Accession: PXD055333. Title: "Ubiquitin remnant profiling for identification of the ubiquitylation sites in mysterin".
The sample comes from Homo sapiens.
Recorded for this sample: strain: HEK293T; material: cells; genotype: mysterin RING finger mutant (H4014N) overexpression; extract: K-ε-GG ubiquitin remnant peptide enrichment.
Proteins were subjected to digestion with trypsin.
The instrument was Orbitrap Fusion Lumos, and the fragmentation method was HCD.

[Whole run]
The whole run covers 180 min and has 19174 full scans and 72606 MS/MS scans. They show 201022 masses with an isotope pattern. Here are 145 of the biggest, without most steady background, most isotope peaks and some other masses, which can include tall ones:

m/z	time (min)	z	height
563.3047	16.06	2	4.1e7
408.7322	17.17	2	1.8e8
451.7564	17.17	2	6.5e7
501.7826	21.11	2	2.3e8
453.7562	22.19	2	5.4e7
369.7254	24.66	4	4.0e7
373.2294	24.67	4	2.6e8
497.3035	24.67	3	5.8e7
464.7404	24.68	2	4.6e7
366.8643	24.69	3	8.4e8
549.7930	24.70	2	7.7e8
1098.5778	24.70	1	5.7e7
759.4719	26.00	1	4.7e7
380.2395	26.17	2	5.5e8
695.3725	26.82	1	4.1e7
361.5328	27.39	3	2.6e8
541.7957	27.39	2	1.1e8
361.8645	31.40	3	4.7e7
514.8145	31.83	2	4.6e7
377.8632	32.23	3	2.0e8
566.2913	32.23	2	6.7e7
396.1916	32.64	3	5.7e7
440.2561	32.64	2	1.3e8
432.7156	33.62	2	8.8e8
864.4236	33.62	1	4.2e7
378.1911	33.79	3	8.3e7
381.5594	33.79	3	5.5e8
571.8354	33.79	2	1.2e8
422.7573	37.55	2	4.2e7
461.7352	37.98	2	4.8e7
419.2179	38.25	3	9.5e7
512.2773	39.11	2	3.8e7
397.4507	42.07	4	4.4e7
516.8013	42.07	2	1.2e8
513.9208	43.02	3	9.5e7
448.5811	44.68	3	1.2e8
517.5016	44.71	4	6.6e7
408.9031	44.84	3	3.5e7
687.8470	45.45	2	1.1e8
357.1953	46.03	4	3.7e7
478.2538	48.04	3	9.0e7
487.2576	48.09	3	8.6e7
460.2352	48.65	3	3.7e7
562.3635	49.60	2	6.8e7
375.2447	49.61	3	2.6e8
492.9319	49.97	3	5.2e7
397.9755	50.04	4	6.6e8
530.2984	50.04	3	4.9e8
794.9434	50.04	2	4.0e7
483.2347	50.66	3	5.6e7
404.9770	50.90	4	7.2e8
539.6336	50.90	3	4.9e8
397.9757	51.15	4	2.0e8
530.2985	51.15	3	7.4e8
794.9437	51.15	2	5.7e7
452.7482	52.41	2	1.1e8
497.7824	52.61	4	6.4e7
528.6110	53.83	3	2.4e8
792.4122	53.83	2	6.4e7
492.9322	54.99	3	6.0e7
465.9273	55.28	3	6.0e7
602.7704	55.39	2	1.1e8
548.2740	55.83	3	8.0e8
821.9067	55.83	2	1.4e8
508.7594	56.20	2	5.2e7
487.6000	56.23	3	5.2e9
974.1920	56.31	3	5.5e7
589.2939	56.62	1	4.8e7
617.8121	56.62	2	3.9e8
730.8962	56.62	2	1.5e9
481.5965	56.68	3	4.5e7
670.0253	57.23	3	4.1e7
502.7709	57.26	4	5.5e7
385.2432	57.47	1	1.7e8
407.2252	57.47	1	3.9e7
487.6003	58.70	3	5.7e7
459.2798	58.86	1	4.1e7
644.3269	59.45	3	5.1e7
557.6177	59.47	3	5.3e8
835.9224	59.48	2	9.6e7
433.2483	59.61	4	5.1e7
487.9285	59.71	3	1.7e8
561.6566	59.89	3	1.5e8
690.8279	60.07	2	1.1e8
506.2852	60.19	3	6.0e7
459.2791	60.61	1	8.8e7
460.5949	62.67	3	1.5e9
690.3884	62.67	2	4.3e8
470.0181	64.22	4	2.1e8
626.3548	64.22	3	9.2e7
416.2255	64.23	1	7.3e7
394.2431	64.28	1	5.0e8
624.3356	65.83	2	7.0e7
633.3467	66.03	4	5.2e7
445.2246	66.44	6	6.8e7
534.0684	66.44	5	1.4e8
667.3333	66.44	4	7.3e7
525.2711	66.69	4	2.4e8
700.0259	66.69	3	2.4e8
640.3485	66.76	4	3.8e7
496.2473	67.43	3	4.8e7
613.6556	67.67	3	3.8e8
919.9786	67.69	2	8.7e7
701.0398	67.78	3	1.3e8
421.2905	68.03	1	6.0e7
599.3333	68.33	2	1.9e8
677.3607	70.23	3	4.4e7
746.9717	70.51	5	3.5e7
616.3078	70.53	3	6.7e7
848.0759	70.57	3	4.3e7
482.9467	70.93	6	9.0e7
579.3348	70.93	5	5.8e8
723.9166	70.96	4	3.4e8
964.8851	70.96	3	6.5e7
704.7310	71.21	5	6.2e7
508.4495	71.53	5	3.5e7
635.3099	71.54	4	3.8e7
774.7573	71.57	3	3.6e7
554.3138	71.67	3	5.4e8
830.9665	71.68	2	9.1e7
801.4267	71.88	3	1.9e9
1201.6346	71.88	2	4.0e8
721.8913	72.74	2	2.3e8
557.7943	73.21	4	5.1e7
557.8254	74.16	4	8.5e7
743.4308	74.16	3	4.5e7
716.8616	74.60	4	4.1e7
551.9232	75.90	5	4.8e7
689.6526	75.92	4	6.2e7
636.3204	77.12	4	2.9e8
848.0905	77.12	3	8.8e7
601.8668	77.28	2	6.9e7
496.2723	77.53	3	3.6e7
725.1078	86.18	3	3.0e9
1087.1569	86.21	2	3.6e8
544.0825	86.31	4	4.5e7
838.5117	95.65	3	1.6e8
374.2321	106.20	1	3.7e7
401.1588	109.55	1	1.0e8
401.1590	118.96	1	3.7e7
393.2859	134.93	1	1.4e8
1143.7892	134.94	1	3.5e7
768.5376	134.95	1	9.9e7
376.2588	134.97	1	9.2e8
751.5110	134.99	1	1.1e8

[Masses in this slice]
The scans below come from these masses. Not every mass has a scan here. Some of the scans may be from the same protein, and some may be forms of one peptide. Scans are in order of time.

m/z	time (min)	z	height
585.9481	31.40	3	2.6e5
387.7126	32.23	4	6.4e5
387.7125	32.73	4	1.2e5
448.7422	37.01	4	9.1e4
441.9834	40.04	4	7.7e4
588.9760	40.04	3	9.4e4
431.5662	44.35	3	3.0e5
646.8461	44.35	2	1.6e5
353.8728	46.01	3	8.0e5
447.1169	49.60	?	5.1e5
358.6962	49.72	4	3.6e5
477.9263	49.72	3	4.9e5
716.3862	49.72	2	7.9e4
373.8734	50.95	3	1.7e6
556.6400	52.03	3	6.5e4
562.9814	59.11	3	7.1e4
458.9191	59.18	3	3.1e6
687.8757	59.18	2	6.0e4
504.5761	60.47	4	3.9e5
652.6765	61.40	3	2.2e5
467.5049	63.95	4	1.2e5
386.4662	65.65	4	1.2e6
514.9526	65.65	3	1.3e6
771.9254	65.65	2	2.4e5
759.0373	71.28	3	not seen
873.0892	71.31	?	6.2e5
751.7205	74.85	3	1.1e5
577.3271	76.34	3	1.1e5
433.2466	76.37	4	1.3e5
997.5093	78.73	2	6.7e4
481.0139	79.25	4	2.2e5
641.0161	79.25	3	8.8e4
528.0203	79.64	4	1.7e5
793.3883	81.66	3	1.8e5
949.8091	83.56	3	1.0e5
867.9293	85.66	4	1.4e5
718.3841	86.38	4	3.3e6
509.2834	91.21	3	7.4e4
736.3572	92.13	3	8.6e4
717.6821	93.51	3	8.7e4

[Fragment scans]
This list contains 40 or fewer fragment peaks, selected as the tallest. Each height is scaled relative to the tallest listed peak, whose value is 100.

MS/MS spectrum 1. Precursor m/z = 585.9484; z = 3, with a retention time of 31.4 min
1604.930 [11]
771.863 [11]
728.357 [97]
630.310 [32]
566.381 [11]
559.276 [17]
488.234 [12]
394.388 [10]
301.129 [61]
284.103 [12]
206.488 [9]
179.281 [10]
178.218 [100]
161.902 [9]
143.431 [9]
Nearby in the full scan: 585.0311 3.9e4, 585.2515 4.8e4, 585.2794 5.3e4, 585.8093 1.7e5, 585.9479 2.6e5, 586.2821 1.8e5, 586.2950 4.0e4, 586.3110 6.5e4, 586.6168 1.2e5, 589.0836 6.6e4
Putative peptide: YHPDK(gg)NKEPGAEEK (confidence 0.30) or YHPDKNK(gg)EPGAEEK (confidence 0.25)
Same sequence; the site is what is uncertain.
Protein: DnaJ homolog subfamily B member 1 (DNAJB1, P25685), if the peptide is right
Identified fragments (first sequence): b2+ (301.129), y6+ (630.310), y12++ (728.357)

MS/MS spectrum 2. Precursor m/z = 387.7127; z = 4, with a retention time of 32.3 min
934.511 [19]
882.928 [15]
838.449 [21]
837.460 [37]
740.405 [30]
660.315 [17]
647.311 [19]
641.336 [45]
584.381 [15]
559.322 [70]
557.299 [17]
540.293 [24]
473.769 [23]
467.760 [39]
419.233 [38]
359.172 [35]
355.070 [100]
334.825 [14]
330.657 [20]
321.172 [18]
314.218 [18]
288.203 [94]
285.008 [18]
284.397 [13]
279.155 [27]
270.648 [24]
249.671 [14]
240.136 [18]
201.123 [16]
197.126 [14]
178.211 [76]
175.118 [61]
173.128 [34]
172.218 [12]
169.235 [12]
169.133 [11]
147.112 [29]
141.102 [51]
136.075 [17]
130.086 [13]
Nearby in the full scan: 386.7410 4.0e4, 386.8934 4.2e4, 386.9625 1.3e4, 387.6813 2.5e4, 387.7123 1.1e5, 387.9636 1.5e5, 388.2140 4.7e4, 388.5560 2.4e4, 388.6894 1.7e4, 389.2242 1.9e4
Putative peptide: K(gg)KQDPPVTHDLR (confidence 0.70) or KK(gg)QDPPVTHDLR (confidence 0.30)
Same sequence; the site is what is uncertain.
Protein: DnaJ homolog subfamily B member 1 (DNAJB1, P25685)
Identified fragments (first sequence): y1+ (175.118), y4++ (270.648), y2+ (288.203), y5++ (321.172), y7++ (419.233), y8++ (467.760), y4+ (540.293), y5+ (641.336), int PPVTHD (647.311), y6+ (740.405), y7+ (837.460), y8+ (934.511)

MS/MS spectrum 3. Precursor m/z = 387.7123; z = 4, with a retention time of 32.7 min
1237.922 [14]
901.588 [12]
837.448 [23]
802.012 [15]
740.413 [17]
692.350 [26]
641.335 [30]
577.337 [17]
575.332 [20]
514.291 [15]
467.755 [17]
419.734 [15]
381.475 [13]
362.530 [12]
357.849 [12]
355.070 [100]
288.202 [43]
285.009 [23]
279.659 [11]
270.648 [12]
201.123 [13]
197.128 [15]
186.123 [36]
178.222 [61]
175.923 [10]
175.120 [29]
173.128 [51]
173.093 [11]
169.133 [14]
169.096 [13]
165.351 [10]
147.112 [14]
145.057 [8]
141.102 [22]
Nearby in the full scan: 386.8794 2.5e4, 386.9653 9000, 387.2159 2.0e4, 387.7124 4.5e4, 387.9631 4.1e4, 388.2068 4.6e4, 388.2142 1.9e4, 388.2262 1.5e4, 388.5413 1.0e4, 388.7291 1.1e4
Putative peptide: K(gg)KQDPPVTHDLR (confidence 0.70) or KK(gg)QDPPVTHDLR (confidence 0.25)
Same sequence; the site is what is uncertain.
Protein: DnaJ homolog subfamily B member 1 (DNAJB1, P25685)
Identified fragments (first sequence): y1+ (175.120), b2++ (186.123), y4++ (270.648), y2+ (288.202), y8++ (467.755), y5+ (641.335), y6+ (740.413), y7+ (837.448)

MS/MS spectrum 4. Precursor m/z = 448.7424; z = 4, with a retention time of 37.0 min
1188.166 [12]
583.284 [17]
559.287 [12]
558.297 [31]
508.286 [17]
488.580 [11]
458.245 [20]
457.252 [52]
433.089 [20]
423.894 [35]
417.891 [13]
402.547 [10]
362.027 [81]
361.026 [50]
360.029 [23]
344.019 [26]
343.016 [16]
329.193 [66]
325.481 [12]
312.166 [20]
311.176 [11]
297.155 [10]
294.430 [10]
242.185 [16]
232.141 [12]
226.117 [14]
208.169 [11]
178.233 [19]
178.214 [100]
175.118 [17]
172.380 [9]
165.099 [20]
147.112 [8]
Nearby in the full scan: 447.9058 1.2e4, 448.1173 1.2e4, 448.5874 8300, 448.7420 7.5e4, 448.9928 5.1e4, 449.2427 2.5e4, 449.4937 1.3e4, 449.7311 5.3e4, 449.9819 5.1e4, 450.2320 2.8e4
Putative peptide: KLPK(gg)NEPQNATGAPGR (confidence 0.65) or K(gg)LPKNEPQNATGAPGR (confidence 0.25)
Same sequence; the site is what is uncertain.
Protein: Ras-related protein Rab-5C (RAB5C, P51148)
Identified fragments (first sequence): y3++ (165.099), y1+ (175.118), int GAP (226.117), y2+ (232.141), b2+ (242.185), y3-NH3+ (312.166), y3+ (329.193), y5+ (457.252), y6+ (558.297), int PK(gg)NE (583.284)

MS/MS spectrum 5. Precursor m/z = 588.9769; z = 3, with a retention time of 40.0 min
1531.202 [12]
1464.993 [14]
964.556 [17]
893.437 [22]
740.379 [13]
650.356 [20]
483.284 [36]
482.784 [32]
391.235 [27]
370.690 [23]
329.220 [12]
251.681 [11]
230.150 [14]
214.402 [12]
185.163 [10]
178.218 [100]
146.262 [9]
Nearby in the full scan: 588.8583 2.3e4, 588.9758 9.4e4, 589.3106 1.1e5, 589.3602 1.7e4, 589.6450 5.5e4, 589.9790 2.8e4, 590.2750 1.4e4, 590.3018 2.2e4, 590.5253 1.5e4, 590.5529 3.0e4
Putative peptide: TKVEATK(gg)NETSAPFK (confidence 0.90)
Protein: Bifunctional glutamate/proline--tRNA ligase (EPRS1, P07814)
Identified fragments: b2+ (230.150), b3+ (329.220), y3+ (391.235), y6+ (650.356), y8+ (893.437)

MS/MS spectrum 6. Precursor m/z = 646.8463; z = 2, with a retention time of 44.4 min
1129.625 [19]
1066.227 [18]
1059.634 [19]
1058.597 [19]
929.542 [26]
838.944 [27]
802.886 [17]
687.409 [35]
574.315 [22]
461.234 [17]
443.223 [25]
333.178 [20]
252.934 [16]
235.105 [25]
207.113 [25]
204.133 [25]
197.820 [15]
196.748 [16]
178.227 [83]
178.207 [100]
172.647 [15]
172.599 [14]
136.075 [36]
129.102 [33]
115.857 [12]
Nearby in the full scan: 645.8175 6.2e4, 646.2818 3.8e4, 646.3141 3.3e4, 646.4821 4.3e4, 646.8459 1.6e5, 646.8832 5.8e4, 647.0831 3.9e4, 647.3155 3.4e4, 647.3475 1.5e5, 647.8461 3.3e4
Putative peptide: YAEK(gg)LIQEGK (confidence 0.99)
Protein: Bifunctional glutamate/proline--tRNA ligase (EPRS1, P07814)
Identified fragments: y1-H2O+ (129.102), imm(Y) (136.075), y2+ (204.133), a2+ (207.113), b2+ (235.105), y3+ (333.178), y4-H2O+ (443.223), y4+ (461.234), y5+ (574.315), y6+ (687.409), y7+ (929.542), y8+ (1058.597), y9+ (1129.625)

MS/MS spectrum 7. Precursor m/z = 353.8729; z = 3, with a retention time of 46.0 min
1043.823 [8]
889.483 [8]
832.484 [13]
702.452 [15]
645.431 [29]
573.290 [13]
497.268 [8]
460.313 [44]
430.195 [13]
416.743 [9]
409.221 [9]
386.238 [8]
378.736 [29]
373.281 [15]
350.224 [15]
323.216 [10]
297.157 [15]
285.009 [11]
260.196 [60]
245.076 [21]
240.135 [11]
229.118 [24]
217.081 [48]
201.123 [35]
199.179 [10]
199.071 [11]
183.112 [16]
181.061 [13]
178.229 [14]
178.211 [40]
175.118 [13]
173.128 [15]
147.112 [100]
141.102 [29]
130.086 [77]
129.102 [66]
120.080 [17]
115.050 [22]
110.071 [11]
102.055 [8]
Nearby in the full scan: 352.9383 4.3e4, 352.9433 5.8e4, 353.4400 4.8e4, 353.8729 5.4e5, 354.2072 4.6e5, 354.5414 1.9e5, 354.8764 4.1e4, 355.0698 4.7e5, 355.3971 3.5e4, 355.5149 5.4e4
Putative peptide: no peptide assigned

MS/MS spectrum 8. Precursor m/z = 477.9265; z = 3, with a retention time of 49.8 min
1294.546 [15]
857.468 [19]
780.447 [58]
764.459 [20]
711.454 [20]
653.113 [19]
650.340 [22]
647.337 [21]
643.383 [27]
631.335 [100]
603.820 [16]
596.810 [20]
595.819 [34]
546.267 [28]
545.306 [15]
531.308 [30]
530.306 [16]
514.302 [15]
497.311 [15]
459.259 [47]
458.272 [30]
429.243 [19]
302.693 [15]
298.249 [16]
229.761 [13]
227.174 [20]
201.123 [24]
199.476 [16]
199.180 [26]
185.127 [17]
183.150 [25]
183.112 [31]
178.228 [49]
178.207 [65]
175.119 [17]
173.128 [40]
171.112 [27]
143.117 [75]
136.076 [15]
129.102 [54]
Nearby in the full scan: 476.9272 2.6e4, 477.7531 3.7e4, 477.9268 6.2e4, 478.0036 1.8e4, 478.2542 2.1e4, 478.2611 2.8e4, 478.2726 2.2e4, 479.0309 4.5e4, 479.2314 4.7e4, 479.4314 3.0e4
Putative peptide: GLAC(cam)LHHLQNLR (confidence 0.99)
Protein: Distal membrane-arm assembly complex protein 2 (DMAC2, Q9NW81)
Identified fragments: a2+ (143.117), b2+ (171.112), y1+ (175.119), y7++ (459.259), y4+ (530.306), y9++ (595.819), y10++ (631.335), y5+ (643.383), y6+ (780.447)

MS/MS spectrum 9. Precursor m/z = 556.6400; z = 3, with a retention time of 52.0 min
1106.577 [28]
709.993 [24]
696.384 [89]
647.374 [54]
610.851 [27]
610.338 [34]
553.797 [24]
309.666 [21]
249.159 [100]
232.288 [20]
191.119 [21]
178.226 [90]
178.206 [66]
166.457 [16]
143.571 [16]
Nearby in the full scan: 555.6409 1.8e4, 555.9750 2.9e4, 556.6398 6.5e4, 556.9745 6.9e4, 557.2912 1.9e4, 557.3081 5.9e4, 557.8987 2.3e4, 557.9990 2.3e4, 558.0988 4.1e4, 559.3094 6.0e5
Putative peptide: YIATITDKEMLK(gg)K (confidence 0.45) or YIATITDK(gg)EMLKK (confidence 0.25) or YIATITDKEMLKK(gg) (confidence 0.15)
Same sequence; the site is what is uncertain.
Protein: Ankyrin repeat domain-containing protein 17 (ANKRD17, O75179)
Identified fragments (first sequence): a2+ (249.159), y8++ (553.797), y9++ (610.338), y11++ (696.384), y8+ (1106.577)

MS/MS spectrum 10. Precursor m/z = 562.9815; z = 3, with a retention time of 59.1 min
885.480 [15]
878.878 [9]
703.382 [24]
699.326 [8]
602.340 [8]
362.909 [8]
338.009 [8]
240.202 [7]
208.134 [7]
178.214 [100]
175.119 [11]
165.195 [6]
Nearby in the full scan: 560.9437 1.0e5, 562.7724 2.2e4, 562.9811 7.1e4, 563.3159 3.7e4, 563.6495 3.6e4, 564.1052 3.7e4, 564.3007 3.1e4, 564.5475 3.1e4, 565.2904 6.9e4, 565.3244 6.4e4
Putative peptide: KIPNAFDVVTNAK(gg)R (confidence 0.90)
Protein: Mitogen-activated protein kinase 7 (MAPK7, Q13164)
Identified fragments: y1+ (175.119), y4+ (602.340), y5+ (703.382), b8+ (885.480)

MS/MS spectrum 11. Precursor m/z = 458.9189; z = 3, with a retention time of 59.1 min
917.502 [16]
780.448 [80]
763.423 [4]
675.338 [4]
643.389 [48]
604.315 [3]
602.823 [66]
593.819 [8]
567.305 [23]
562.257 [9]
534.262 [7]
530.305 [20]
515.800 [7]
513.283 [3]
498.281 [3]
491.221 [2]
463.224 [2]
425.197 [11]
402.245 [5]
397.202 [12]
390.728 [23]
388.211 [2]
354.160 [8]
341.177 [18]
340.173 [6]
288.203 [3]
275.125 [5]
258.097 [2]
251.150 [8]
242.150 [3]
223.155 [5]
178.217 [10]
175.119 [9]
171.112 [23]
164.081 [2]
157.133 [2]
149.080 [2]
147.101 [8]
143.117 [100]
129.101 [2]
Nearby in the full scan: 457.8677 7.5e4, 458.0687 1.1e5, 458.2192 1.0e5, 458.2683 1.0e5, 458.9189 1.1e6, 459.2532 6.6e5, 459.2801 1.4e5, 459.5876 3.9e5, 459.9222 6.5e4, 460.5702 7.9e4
Compared with scan 8, this peptide measures about 57.02 Da lighter. Recurring here: that scan's b2+, y1+, y4+, y5+ and y6+. Shifted by that mass, divided by the ion's charge: that scan's y9++ to 567.305, y10++ to 602.823.
Putative peptide: GLACLHHLQNLR (confidence 0.99)
Protein: Distal membrane-arm assembly complex protein 2 (DMAC2, Q9NW81)
Identified fragments: a2+ (143.117), b2+ (171.112), y1+ (175.119), int LH-CO (223.155), b3+ (242.150), int LH (251.150), int HH (275.125), y2+ (288.203), int CLH (354.160), int LHH (388.211), y6++ (390.728), y3+ (402.245), int ACLH (425.197), int CLHH (491.221), y4-NH3+ (513.283), y8++ (515.800), y4+ (530.305), y9++ (567.305), y10++ (602.823), y5+ (643.389), y6-NH3+ (763.423), y6+ (780.448), y7+ (917.502)

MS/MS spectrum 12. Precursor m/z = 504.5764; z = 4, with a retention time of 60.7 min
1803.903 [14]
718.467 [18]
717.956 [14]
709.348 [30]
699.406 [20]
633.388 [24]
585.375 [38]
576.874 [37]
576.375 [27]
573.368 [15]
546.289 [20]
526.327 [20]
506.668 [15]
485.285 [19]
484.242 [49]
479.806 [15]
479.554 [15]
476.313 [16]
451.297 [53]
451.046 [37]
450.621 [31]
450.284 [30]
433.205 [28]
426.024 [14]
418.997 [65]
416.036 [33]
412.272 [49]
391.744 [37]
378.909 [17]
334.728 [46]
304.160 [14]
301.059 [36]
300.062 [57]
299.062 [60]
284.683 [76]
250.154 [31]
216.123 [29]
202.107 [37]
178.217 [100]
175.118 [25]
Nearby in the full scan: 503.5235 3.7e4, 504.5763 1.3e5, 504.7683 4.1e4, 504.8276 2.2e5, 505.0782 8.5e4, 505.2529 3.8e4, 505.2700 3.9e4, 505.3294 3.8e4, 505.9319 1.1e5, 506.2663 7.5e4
Putative peptide: no peptide assigned

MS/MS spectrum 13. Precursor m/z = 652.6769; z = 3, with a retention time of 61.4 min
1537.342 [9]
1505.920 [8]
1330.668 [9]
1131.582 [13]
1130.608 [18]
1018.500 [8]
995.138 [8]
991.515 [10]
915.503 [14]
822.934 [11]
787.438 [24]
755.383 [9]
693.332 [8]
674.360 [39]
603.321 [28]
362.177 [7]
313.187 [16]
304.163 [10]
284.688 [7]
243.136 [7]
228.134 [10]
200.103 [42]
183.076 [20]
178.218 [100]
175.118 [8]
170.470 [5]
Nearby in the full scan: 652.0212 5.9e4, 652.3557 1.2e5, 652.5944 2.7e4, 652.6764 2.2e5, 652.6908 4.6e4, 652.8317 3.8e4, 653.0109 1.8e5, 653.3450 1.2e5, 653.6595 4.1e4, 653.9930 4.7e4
Putative peptide: AQIALEEASQQLAGK(gg)ER (confidence 0.99)
Protein: Mitogen-activated protein kinase 6 (MAPK6, Q16659)
Identified fragments: y1+ (175.118), b2-NH3+ (183.076), b2+ (200.103), int LE (243.136), y2+ (304.163), b3+ (313.187), y4+ (603.321), y5+ (674.360), b7+ (755.383), y6+ (787.438), y7+ (915.503), y9+ (1130.608), y11+ (1330.668)

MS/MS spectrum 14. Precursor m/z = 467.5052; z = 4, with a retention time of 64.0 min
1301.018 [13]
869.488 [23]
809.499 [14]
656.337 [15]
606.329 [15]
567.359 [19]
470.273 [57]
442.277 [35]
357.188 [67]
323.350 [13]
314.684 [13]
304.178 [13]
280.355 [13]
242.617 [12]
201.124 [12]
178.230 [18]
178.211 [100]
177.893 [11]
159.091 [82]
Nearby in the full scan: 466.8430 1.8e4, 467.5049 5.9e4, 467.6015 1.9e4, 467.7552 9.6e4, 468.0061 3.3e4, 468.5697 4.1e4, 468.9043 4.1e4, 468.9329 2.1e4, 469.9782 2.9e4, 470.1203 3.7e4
Putative peptide: RAELWDTWK(gg)VAHLK (confidence 0.90)
Protein: Nucleolar complex protein 4 homolog (NOC4L, Q9BVI4)
Identified fragments: imm(W) (159.091), b3+ (357.188), a4+ (442.277), b4+ (470.273), y5+ (567.359), y9++ (606.329), y6+ (809.499)

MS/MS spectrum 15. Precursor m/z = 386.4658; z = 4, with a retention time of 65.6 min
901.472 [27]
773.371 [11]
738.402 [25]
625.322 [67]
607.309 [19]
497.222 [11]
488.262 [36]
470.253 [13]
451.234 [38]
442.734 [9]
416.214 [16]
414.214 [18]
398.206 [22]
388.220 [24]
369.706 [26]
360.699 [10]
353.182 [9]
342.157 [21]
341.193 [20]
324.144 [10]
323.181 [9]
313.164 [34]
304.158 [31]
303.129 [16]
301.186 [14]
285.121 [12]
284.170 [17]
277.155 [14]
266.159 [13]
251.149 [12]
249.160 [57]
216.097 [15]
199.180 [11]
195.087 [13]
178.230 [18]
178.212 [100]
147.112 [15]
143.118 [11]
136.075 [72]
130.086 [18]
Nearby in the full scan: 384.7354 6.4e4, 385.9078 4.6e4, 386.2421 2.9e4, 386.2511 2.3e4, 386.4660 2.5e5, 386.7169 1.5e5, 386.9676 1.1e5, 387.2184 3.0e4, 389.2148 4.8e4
Putative peptide: LSSAGLIYLHFGHK (confidence 0.99)
Protein: MYG1 exonuclease (MYG1, Q9HB07)
Identified fragments: y1-NH3+ (130.086), imm(Y) (136.075), y1+ (147.112), int GH (195.087), int SAG (216.097), int IY-CO (249.160), int LH (251.149), y2-H2O+ (266.159), int IY (277.155), y2+ (284.170), int SSAG (303.129), y5++ (313.164), y3-H2O+ (323.181), y3+ (341.193), int HFG (342.157), y6++ (369.706), a5+ (388.220), b5-H2O+ (398.206), int YLH (414.214), b5+ (416.214), y7++ (451.234), y4-H2O+ (470.253), y4+ (488.262), y5+ (625.322), y6+ (738.402), y7+ (901.472)

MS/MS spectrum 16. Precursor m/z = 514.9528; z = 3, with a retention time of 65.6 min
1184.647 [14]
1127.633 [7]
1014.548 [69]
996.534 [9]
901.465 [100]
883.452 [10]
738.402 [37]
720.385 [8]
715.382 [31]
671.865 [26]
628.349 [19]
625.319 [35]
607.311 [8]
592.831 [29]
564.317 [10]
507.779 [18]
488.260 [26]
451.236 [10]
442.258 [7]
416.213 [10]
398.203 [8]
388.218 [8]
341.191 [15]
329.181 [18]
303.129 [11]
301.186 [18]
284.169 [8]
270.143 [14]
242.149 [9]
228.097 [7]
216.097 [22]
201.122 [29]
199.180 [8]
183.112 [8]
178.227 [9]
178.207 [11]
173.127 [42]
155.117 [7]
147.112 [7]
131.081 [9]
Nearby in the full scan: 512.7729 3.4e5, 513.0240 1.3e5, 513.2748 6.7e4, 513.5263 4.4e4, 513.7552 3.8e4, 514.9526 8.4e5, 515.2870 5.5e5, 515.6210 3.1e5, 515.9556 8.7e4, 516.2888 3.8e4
The same neutral mass as scan 15, at another charge and at about the same time. Shared peaks include that scan's y1+, y2+, y3+, y4+, y5+, y6+, y7+ and y7++.
Putative peptide: LSSAGLIYLHFGHK (confidence 0.99)
Protein: MYG1 exonuclease (MYG1, Q9HB07)
Identified fragments: y1+ (147.112), a2+ (173.127), b2-H2O+ (183.112), b2+ (201.122), int SAG (216.097), int AGL (242.149), b3-H2O+ (270.143), y2+ (284.169), int SSAG (303.129), int SAGL (329.181), y3+ (341.191), a5+ (388.218), b5-H2O+ (398.203), b5+ (416.213), y7++ (451.236), y4+ (488.260), y8++ (507.779), y9++ (564.317), y10++ (592.831), y5+ (625.319), y11++ (628.349), y12++ (671.865), y13++ (715.382), y6+ (738.402), y7+ (901.465), y8+ (1014.548), y9+ (1127.633), y10+ (1184.647)

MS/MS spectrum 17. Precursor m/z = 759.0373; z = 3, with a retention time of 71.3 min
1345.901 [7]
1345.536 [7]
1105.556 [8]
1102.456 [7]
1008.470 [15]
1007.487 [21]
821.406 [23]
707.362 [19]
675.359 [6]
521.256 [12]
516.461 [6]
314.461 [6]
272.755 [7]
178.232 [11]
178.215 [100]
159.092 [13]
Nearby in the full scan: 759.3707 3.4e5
Putative peptide: IGSGK(gg)FSLSGGYWNSVSDTAK (confidence 0.90)
Protein: Ribosomal protein S6 kinase alpha-3 (RPS6KA3, P51812)
Identified fragments: imm(W) (159.092), y5+ (521.256), y7+ (707.362), y8+ (821.406), y9+ (1007.487)

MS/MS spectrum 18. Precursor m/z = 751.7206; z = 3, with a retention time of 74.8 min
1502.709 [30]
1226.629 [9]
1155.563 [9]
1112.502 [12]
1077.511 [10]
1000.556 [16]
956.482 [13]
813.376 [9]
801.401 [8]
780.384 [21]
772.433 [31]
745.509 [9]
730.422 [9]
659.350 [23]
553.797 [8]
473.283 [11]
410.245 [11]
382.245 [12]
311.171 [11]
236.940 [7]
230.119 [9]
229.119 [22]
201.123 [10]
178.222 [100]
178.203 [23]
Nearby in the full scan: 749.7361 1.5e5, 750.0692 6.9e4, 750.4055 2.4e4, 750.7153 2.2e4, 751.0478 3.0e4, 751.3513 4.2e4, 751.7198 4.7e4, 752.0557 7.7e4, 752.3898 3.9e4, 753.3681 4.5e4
Putative peptide: EVIPVNVPEAQEEMK(gg)EVAK (confidence 0.80) or EVIPVNVPEAQEEMKEVAK(gg) (confidence 0.10)
Same sequence; the site is what is uncertain.
Protein: Bifunctional glutamate/proline--tRNA ligase (EPRS1, P07814)
Identified fragments (first sequence): a2+ (201.123), b2+ (229.119), int PVN (311.171), y13++ (801.401), y16++ (956.482), y8+ (1077.511), y12+ (1502.709)

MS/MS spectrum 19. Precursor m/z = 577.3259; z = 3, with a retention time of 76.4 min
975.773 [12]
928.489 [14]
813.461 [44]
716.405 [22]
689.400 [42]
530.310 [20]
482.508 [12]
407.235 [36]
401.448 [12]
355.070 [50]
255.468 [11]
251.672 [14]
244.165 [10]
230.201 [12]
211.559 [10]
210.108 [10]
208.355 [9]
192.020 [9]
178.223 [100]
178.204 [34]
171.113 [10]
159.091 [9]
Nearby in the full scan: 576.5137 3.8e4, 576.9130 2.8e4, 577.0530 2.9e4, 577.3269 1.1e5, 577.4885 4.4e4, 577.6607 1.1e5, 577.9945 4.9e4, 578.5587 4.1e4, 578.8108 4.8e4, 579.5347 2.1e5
Putative peptide: K(gg)LYGLLDPSVFHVK (confidence 0.90)
Protein: Nucleolar complex protein 4 homolog (NOC4L, Q9BVI4)
Identified fragments: y7++ (407.235), y4+ (530.310), b5+ (689.400), y6+ (716.405), y7+ (813.461), y8+ (928.489)

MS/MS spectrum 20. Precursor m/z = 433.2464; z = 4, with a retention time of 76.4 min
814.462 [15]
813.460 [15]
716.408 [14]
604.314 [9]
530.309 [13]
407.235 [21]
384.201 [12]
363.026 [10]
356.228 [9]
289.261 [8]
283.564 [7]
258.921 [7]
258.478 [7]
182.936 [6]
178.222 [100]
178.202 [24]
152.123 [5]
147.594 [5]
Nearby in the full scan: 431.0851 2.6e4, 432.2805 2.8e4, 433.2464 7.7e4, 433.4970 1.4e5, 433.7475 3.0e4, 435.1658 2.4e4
The same neutral mass as scan 19, at another charge and at about the same time. The peaks in common include that scan's y4+, y6+, y7+ and y7++.
Putative peptide: K(gg)LYGLLDPSVFHVK (confidence 0.90)
Protein: Nucleolar complex protein 4 homolog (NOC4L, Q9BVI4)
Identified fragments: b2+ (356.228), int VFH (384.201), y7++ (407.235), y4+ (530.309), y6+ (716.408), y7+ (813.460), y7+ M+1 (814.462)

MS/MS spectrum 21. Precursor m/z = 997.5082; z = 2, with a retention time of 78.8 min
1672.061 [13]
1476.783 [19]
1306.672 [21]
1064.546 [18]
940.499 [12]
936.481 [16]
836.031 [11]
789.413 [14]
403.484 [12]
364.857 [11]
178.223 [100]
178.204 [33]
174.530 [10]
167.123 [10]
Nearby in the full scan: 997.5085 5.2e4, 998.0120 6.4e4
Putative peptide: GMTVEGLK(gg)QFIAAQGSSR (confidence 0.90)
Protein: Bifunctional glutamate/proline--tRNA ligase (EPRS1, P07814)
Identified fragments: y8+ (789.413), y9+ (936.481), y10+ (1064.546), y11+ (1306.672), y13+ (1476.783)

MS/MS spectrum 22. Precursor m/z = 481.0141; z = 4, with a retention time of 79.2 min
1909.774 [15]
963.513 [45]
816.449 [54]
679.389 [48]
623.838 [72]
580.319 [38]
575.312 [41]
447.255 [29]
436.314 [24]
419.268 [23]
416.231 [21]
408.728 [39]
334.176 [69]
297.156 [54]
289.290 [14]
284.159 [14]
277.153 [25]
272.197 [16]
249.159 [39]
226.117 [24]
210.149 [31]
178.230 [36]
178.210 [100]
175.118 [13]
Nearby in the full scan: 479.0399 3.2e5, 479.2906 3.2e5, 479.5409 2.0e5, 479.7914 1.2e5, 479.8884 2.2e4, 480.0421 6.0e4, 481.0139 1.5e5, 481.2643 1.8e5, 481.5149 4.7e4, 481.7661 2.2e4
Putative peptide: LYGLLDPSVFHVK(gg)YR (confidence 0.99)
Protein: Nucleolar complex protein 4 homolog (NOC4L, Q9BVI4)
Identified fragments: y1+ (175.118), a2+ (249.159), b2+ (277.153), int PSV (284.159), b3+ (334.176), y5++ (408.728), y9+++ (416.231), a4+ (419.268), b4+ (447.255), y8++ (575.312), y3+ (580.319), y9++ (623.838), y4+ (679.389), y5+ (816.449), y6+ (963.513)

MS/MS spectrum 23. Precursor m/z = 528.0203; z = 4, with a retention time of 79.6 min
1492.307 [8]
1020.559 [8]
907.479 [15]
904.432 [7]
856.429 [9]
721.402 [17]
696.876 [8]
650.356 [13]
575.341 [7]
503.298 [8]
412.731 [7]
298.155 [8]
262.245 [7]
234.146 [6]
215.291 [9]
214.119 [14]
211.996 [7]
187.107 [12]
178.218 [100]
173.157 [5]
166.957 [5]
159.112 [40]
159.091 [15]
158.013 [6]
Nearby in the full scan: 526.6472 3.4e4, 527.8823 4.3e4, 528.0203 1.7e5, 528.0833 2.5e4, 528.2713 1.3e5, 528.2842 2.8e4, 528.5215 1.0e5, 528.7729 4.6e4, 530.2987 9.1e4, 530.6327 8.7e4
Putative peptide: SVVNMEWDKIWAFNK(gg)K (confidence 0.90)
Protein: Bifunctional glutamate/proline--tRNA ligase (EPRS1, P07814)
Identified fragments: imm(W) (159.091), a2+ (159.112), b2+ (187.107), y3+ (503.298), y4+ (650.356), y5+ (721.402), y6+ (907.479), y7+ (1020.559)

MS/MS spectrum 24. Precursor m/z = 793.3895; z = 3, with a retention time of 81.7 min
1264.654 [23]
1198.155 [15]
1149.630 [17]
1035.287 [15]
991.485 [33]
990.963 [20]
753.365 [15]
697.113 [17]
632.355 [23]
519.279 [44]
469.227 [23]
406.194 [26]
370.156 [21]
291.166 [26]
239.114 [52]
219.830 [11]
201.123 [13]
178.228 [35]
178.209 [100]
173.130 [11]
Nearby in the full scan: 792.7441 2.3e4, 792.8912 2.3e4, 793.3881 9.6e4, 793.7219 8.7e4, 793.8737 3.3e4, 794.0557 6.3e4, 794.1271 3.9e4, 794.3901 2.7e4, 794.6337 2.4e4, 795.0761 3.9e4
Putative peptide: THMVVANTMEDFQK(gg)ILDSGK (confidence 0.99)
Protein: Bifunctional glutamate/proline--tRNA ligase (EPRS1, P07814)
Identified fragments: b2+ (239.114), y3+ (291.166), b3+ (370.156), y4+ (406.194), b4+ (469.227), y5+ (519.279), y6+ (632.355), b7+ (753.365), y9+ (1149.630), y10+ (1264.654)

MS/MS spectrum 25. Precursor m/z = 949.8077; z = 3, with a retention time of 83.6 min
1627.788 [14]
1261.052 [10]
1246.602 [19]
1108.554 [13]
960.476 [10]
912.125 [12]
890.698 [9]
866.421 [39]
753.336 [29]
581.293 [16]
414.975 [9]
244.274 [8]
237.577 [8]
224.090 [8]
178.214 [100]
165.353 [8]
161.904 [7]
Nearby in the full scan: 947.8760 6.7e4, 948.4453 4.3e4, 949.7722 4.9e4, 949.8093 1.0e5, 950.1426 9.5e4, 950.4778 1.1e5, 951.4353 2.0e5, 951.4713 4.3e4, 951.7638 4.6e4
Putative peptide: DLKPSNLLVNENC(cam)ELK(gg)IGDFGMAR (confidence 0.60)
Protein: Mitogen-activated protein kinase 7 (MAPK7, Q13164), if the peptide is right
Identified fragments: y5+ (581.293), y7+ (753.336), y8+ (866.421), y9+ (1108.554)

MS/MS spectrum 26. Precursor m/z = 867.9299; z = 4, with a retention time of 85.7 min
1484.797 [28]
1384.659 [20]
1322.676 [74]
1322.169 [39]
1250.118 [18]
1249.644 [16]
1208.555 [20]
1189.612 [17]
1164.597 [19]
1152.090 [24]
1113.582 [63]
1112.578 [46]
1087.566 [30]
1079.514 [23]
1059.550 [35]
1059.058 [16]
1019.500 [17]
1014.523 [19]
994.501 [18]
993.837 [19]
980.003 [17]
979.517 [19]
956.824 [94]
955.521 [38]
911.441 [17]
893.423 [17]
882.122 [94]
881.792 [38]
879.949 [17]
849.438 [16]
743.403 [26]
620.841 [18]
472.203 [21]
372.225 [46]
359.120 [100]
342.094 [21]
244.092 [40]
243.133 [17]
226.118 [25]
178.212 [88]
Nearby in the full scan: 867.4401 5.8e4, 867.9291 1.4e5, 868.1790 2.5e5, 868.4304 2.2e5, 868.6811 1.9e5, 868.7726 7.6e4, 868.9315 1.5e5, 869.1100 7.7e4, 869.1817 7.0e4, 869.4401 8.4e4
Putative peptide: DQDLEPGAPSMGAK(gg)SLC(cam)IPFKPLC(cam)ELQPGAK (confidence 0.90)
Protein: Bifunctional glutamate/proline--tRNA ligase (EPRS1, P07814)
Identified fragments: int QP (226.118), int LE (243.133), b2+ (244.092), b3-NH3+ (342.094), b3+ (359.120), y4+ (372.225), b4+ (472.203), y11++ (620.841), y22+++ (849.438), y23+++ (881.792), y23+++ M+1 (882.122), y26+++ (956.824), y17++ (979.517), y10+ (1112.578), y10+ M+1 (1113.582), y23++ (1322.169), y23++ M+1 (1322.676), y13+ (1484.797)

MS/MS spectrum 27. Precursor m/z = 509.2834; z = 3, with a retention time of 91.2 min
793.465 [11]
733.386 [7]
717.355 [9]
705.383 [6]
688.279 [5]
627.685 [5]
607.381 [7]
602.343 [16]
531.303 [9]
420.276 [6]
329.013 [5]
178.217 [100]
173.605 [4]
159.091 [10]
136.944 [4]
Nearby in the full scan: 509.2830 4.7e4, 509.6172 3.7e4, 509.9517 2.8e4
Putative peptide: RVFQAMWLSFLK (confidence 0.90)
Protein: Nucleolar complex protein 4 homolog (NOC4L, Q9BVI4)
Identified fragments: imm(W) (159.091), b4+ (531.303), b5+ (602.343), y5+ (607.381), b6+ (733.386), y6+ (793.465)

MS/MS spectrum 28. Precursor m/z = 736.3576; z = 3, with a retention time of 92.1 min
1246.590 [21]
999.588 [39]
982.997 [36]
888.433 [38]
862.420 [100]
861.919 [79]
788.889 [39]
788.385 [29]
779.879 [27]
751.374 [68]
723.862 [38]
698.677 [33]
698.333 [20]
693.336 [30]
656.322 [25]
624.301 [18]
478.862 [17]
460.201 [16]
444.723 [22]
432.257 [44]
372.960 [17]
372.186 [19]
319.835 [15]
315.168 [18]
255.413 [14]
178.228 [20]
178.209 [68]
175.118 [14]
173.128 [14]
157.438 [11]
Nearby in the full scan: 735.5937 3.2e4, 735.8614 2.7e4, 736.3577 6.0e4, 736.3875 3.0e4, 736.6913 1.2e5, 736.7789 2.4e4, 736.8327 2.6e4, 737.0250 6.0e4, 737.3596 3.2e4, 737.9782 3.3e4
Putative peptide: (ac)-AEK(gg)FESLMNIHGFDLGSR (confidence 0.99)
Protein: Mitogen-activated protein kinase 6 (MAPK6, Q16659)
Identified fragments: y1+ (175.118), int EK(gg) (372.186), y4+ (432.257), y8++ (444.723), y17+++ (698.677), y13++ (723.862), y7+ (751.374), y14++ (788.385), y14++ M+1 (788.889), y15++ (861.919), y15++ M+1 (862.420), y8+ (888.433), y16++ (982.997)

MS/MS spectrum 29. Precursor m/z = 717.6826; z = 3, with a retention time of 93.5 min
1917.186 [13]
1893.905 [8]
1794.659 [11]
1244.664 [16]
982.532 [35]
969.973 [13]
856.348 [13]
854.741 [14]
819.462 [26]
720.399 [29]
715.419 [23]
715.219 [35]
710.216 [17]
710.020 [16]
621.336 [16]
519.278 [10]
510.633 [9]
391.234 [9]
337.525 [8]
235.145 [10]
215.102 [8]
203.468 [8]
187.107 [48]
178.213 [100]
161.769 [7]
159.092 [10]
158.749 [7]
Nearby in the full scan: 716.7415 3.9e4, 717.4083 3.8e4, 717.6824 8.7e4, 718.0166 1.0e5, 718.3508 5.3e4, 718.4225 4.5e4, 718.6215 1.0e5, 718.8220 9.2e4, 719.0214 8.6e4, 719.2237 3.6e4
Putative peptide: DVYDDGK(gg)YVYVVTELMK (confidence 0.90)
Protein: Ribosomal protein S6 kinase alpha-3 (RPS6KA3, P51812)
Identified fragments: a2+ (187.107), b2+ (215.102), y3+ (391.234), y5+ (621.336), y6+ (720.399), y7+ (819.462), y8+ (982.532), y10+ (1244.664)

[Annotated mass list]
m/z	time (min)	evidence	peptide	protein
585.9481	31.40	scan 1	YHPDK(gg)NKEPGAEEK (only a guess)	DNAJB1, if the peptide is right
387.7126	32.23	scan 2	K(gg)KQDPPVTHDLR (site uncertain)	DNAJB1
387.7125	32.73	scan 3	K(gg)KQDPPVTHDLR (site uncertain)	DNAJB1
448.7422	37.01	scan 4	KLPK(gg)NEPQNATGAPGR (site uncertain)	RAB5C
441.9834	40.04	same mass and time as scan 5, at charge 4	TKVEATK(gg)NETSAPFK	EPRS1
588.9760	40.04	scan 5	TKVEATK(gg)NETSAPFK	EPRS1
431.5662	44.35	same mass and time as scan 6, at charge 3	YAEK(gg)LIQEGK	EPRS1
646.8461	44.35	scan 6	YAEK(gg)LIQEGK	EPRS1
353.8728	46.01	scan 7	unknown	-
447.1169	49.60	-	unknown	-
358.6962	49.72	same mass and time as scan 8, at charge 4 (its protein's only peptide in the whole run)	GLAC(cam)LHHLQNLR	DMAC2 (rests on one peptide)
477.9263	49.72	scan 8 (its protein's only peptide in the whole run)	GLAC(cam)LHHLQNLR	DMAC2 (rests on one peptide)
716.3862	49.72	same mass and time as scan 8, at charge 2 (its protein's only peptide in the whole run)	GLAC(cam)LHHLQNLR	DMAC2 (rests on one peptide)
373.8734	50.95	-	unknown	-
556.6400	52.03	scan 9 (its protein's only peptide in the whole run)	YIATITDKEMLK(gg)K (site uncertain)	ANKRD17 (rests on one peptide)
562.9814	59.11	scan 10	KIPNAFDVVTNAK(gg)R	MAPK7
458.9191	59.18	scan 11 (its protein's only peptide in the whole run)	GLACLHHLQNLR	DMAC2 (rests on one peptide)
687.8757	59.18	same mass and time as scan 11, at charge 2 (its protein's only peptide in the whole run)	GLACLHHLQNLR	DMAC2 (rests on one peptide)
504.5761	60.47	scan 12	unknown	-
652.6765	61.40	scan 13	AQIALEEASQQLAGK(gg)ER	MAPK6
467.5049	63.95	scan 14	RAELWDTWK(gg)VAHLK	NOC4L
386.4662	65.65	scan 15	LSSAGLIYLHFGHK	MYG1
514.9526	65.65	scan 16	LSSAGLIYLHFGHK	MYG1
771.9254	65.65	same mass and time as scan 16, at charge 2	LSSAGLIYLHFGHK	MYG1
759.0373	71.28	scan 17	IGSGK(gg)FSLSGGYWNSVSDTAK	RPS6KA3
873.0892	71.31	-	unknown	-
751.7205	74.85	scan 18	EVIPVNVPEAQEEMK(gg)EVAK (site uncertain)	EPRS1
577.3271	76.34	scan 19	K(gg)LYGLLDPSVFHVK	NOC4L
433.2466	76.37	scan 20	K(gg)LYGLLDPSVFHVK	NOC4L
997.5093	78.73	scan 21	GMTVEGLK(gg)QFIAAQGSSR	EPRS1
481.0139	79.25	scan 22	LYGLLDPSVFHVK(gg)YR	NOC4L
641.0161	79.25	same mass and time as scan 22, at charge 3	LYGLLDPSVFHVK(gg)YR	NOC4L
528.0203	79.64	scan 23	SVVNMEWDKIWAFNK(gg)K	EPRS1
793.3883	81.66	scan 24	THMVVANTMEDFQK(gg)ILDSGK	EPRS1
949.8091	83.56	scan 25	DLKPSNLLVNENC(cam)ELK(gg)IGDFGMAR (uncertain)	MAPK7, if the peptide is right
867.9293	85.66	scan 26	DQDLEPGAPSMGAK(gg)SLC(cam)IPFKPLC(cam)ELQPGAK	EPRS1
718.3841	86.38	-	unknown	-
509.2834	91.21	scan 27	RVFQAMWLSFLK	NOC4L
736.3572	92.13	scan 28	(ac)-AEK(gg)FESLMNIHGFDLGSR	MAPK6
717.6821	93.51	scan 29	DVYDDGK(gg)YVYVVTELMK	RPS6KA3

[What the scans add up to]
- Scans 5, 6, 18, 21, 23, 24 and 26: 7 peptides of Bifunctional glutamate/proline--tRNA ligase (EPRS1, P07814). These scans cover residues 279-288, 465-498, 514-532, 719-733, 1422-1441 and 1464-1494 of its 1512 residues.
- Scans 13 and 28: 2 peptides of Mitogen-activated protein kinase 6 (MAPK6, Q16659). These scans cover residues 2-19 and 503-519 of its 721 residues.
- Scans 14, 19, 20, 22 and 27: 4 peptides of Nucleolar complex protein 4 homolog (NOC4L, Q9BVI4). These scans cover residues 233-246, 250-261 and 329-344 of its 516 residues.
- Scans 17 and 29: 2 peptides of Ribosomal protein S6 kinase alpha-3 (RPS6KA3, P51812). These scans cover residues 481-497 and 633-653 of its 740 residues.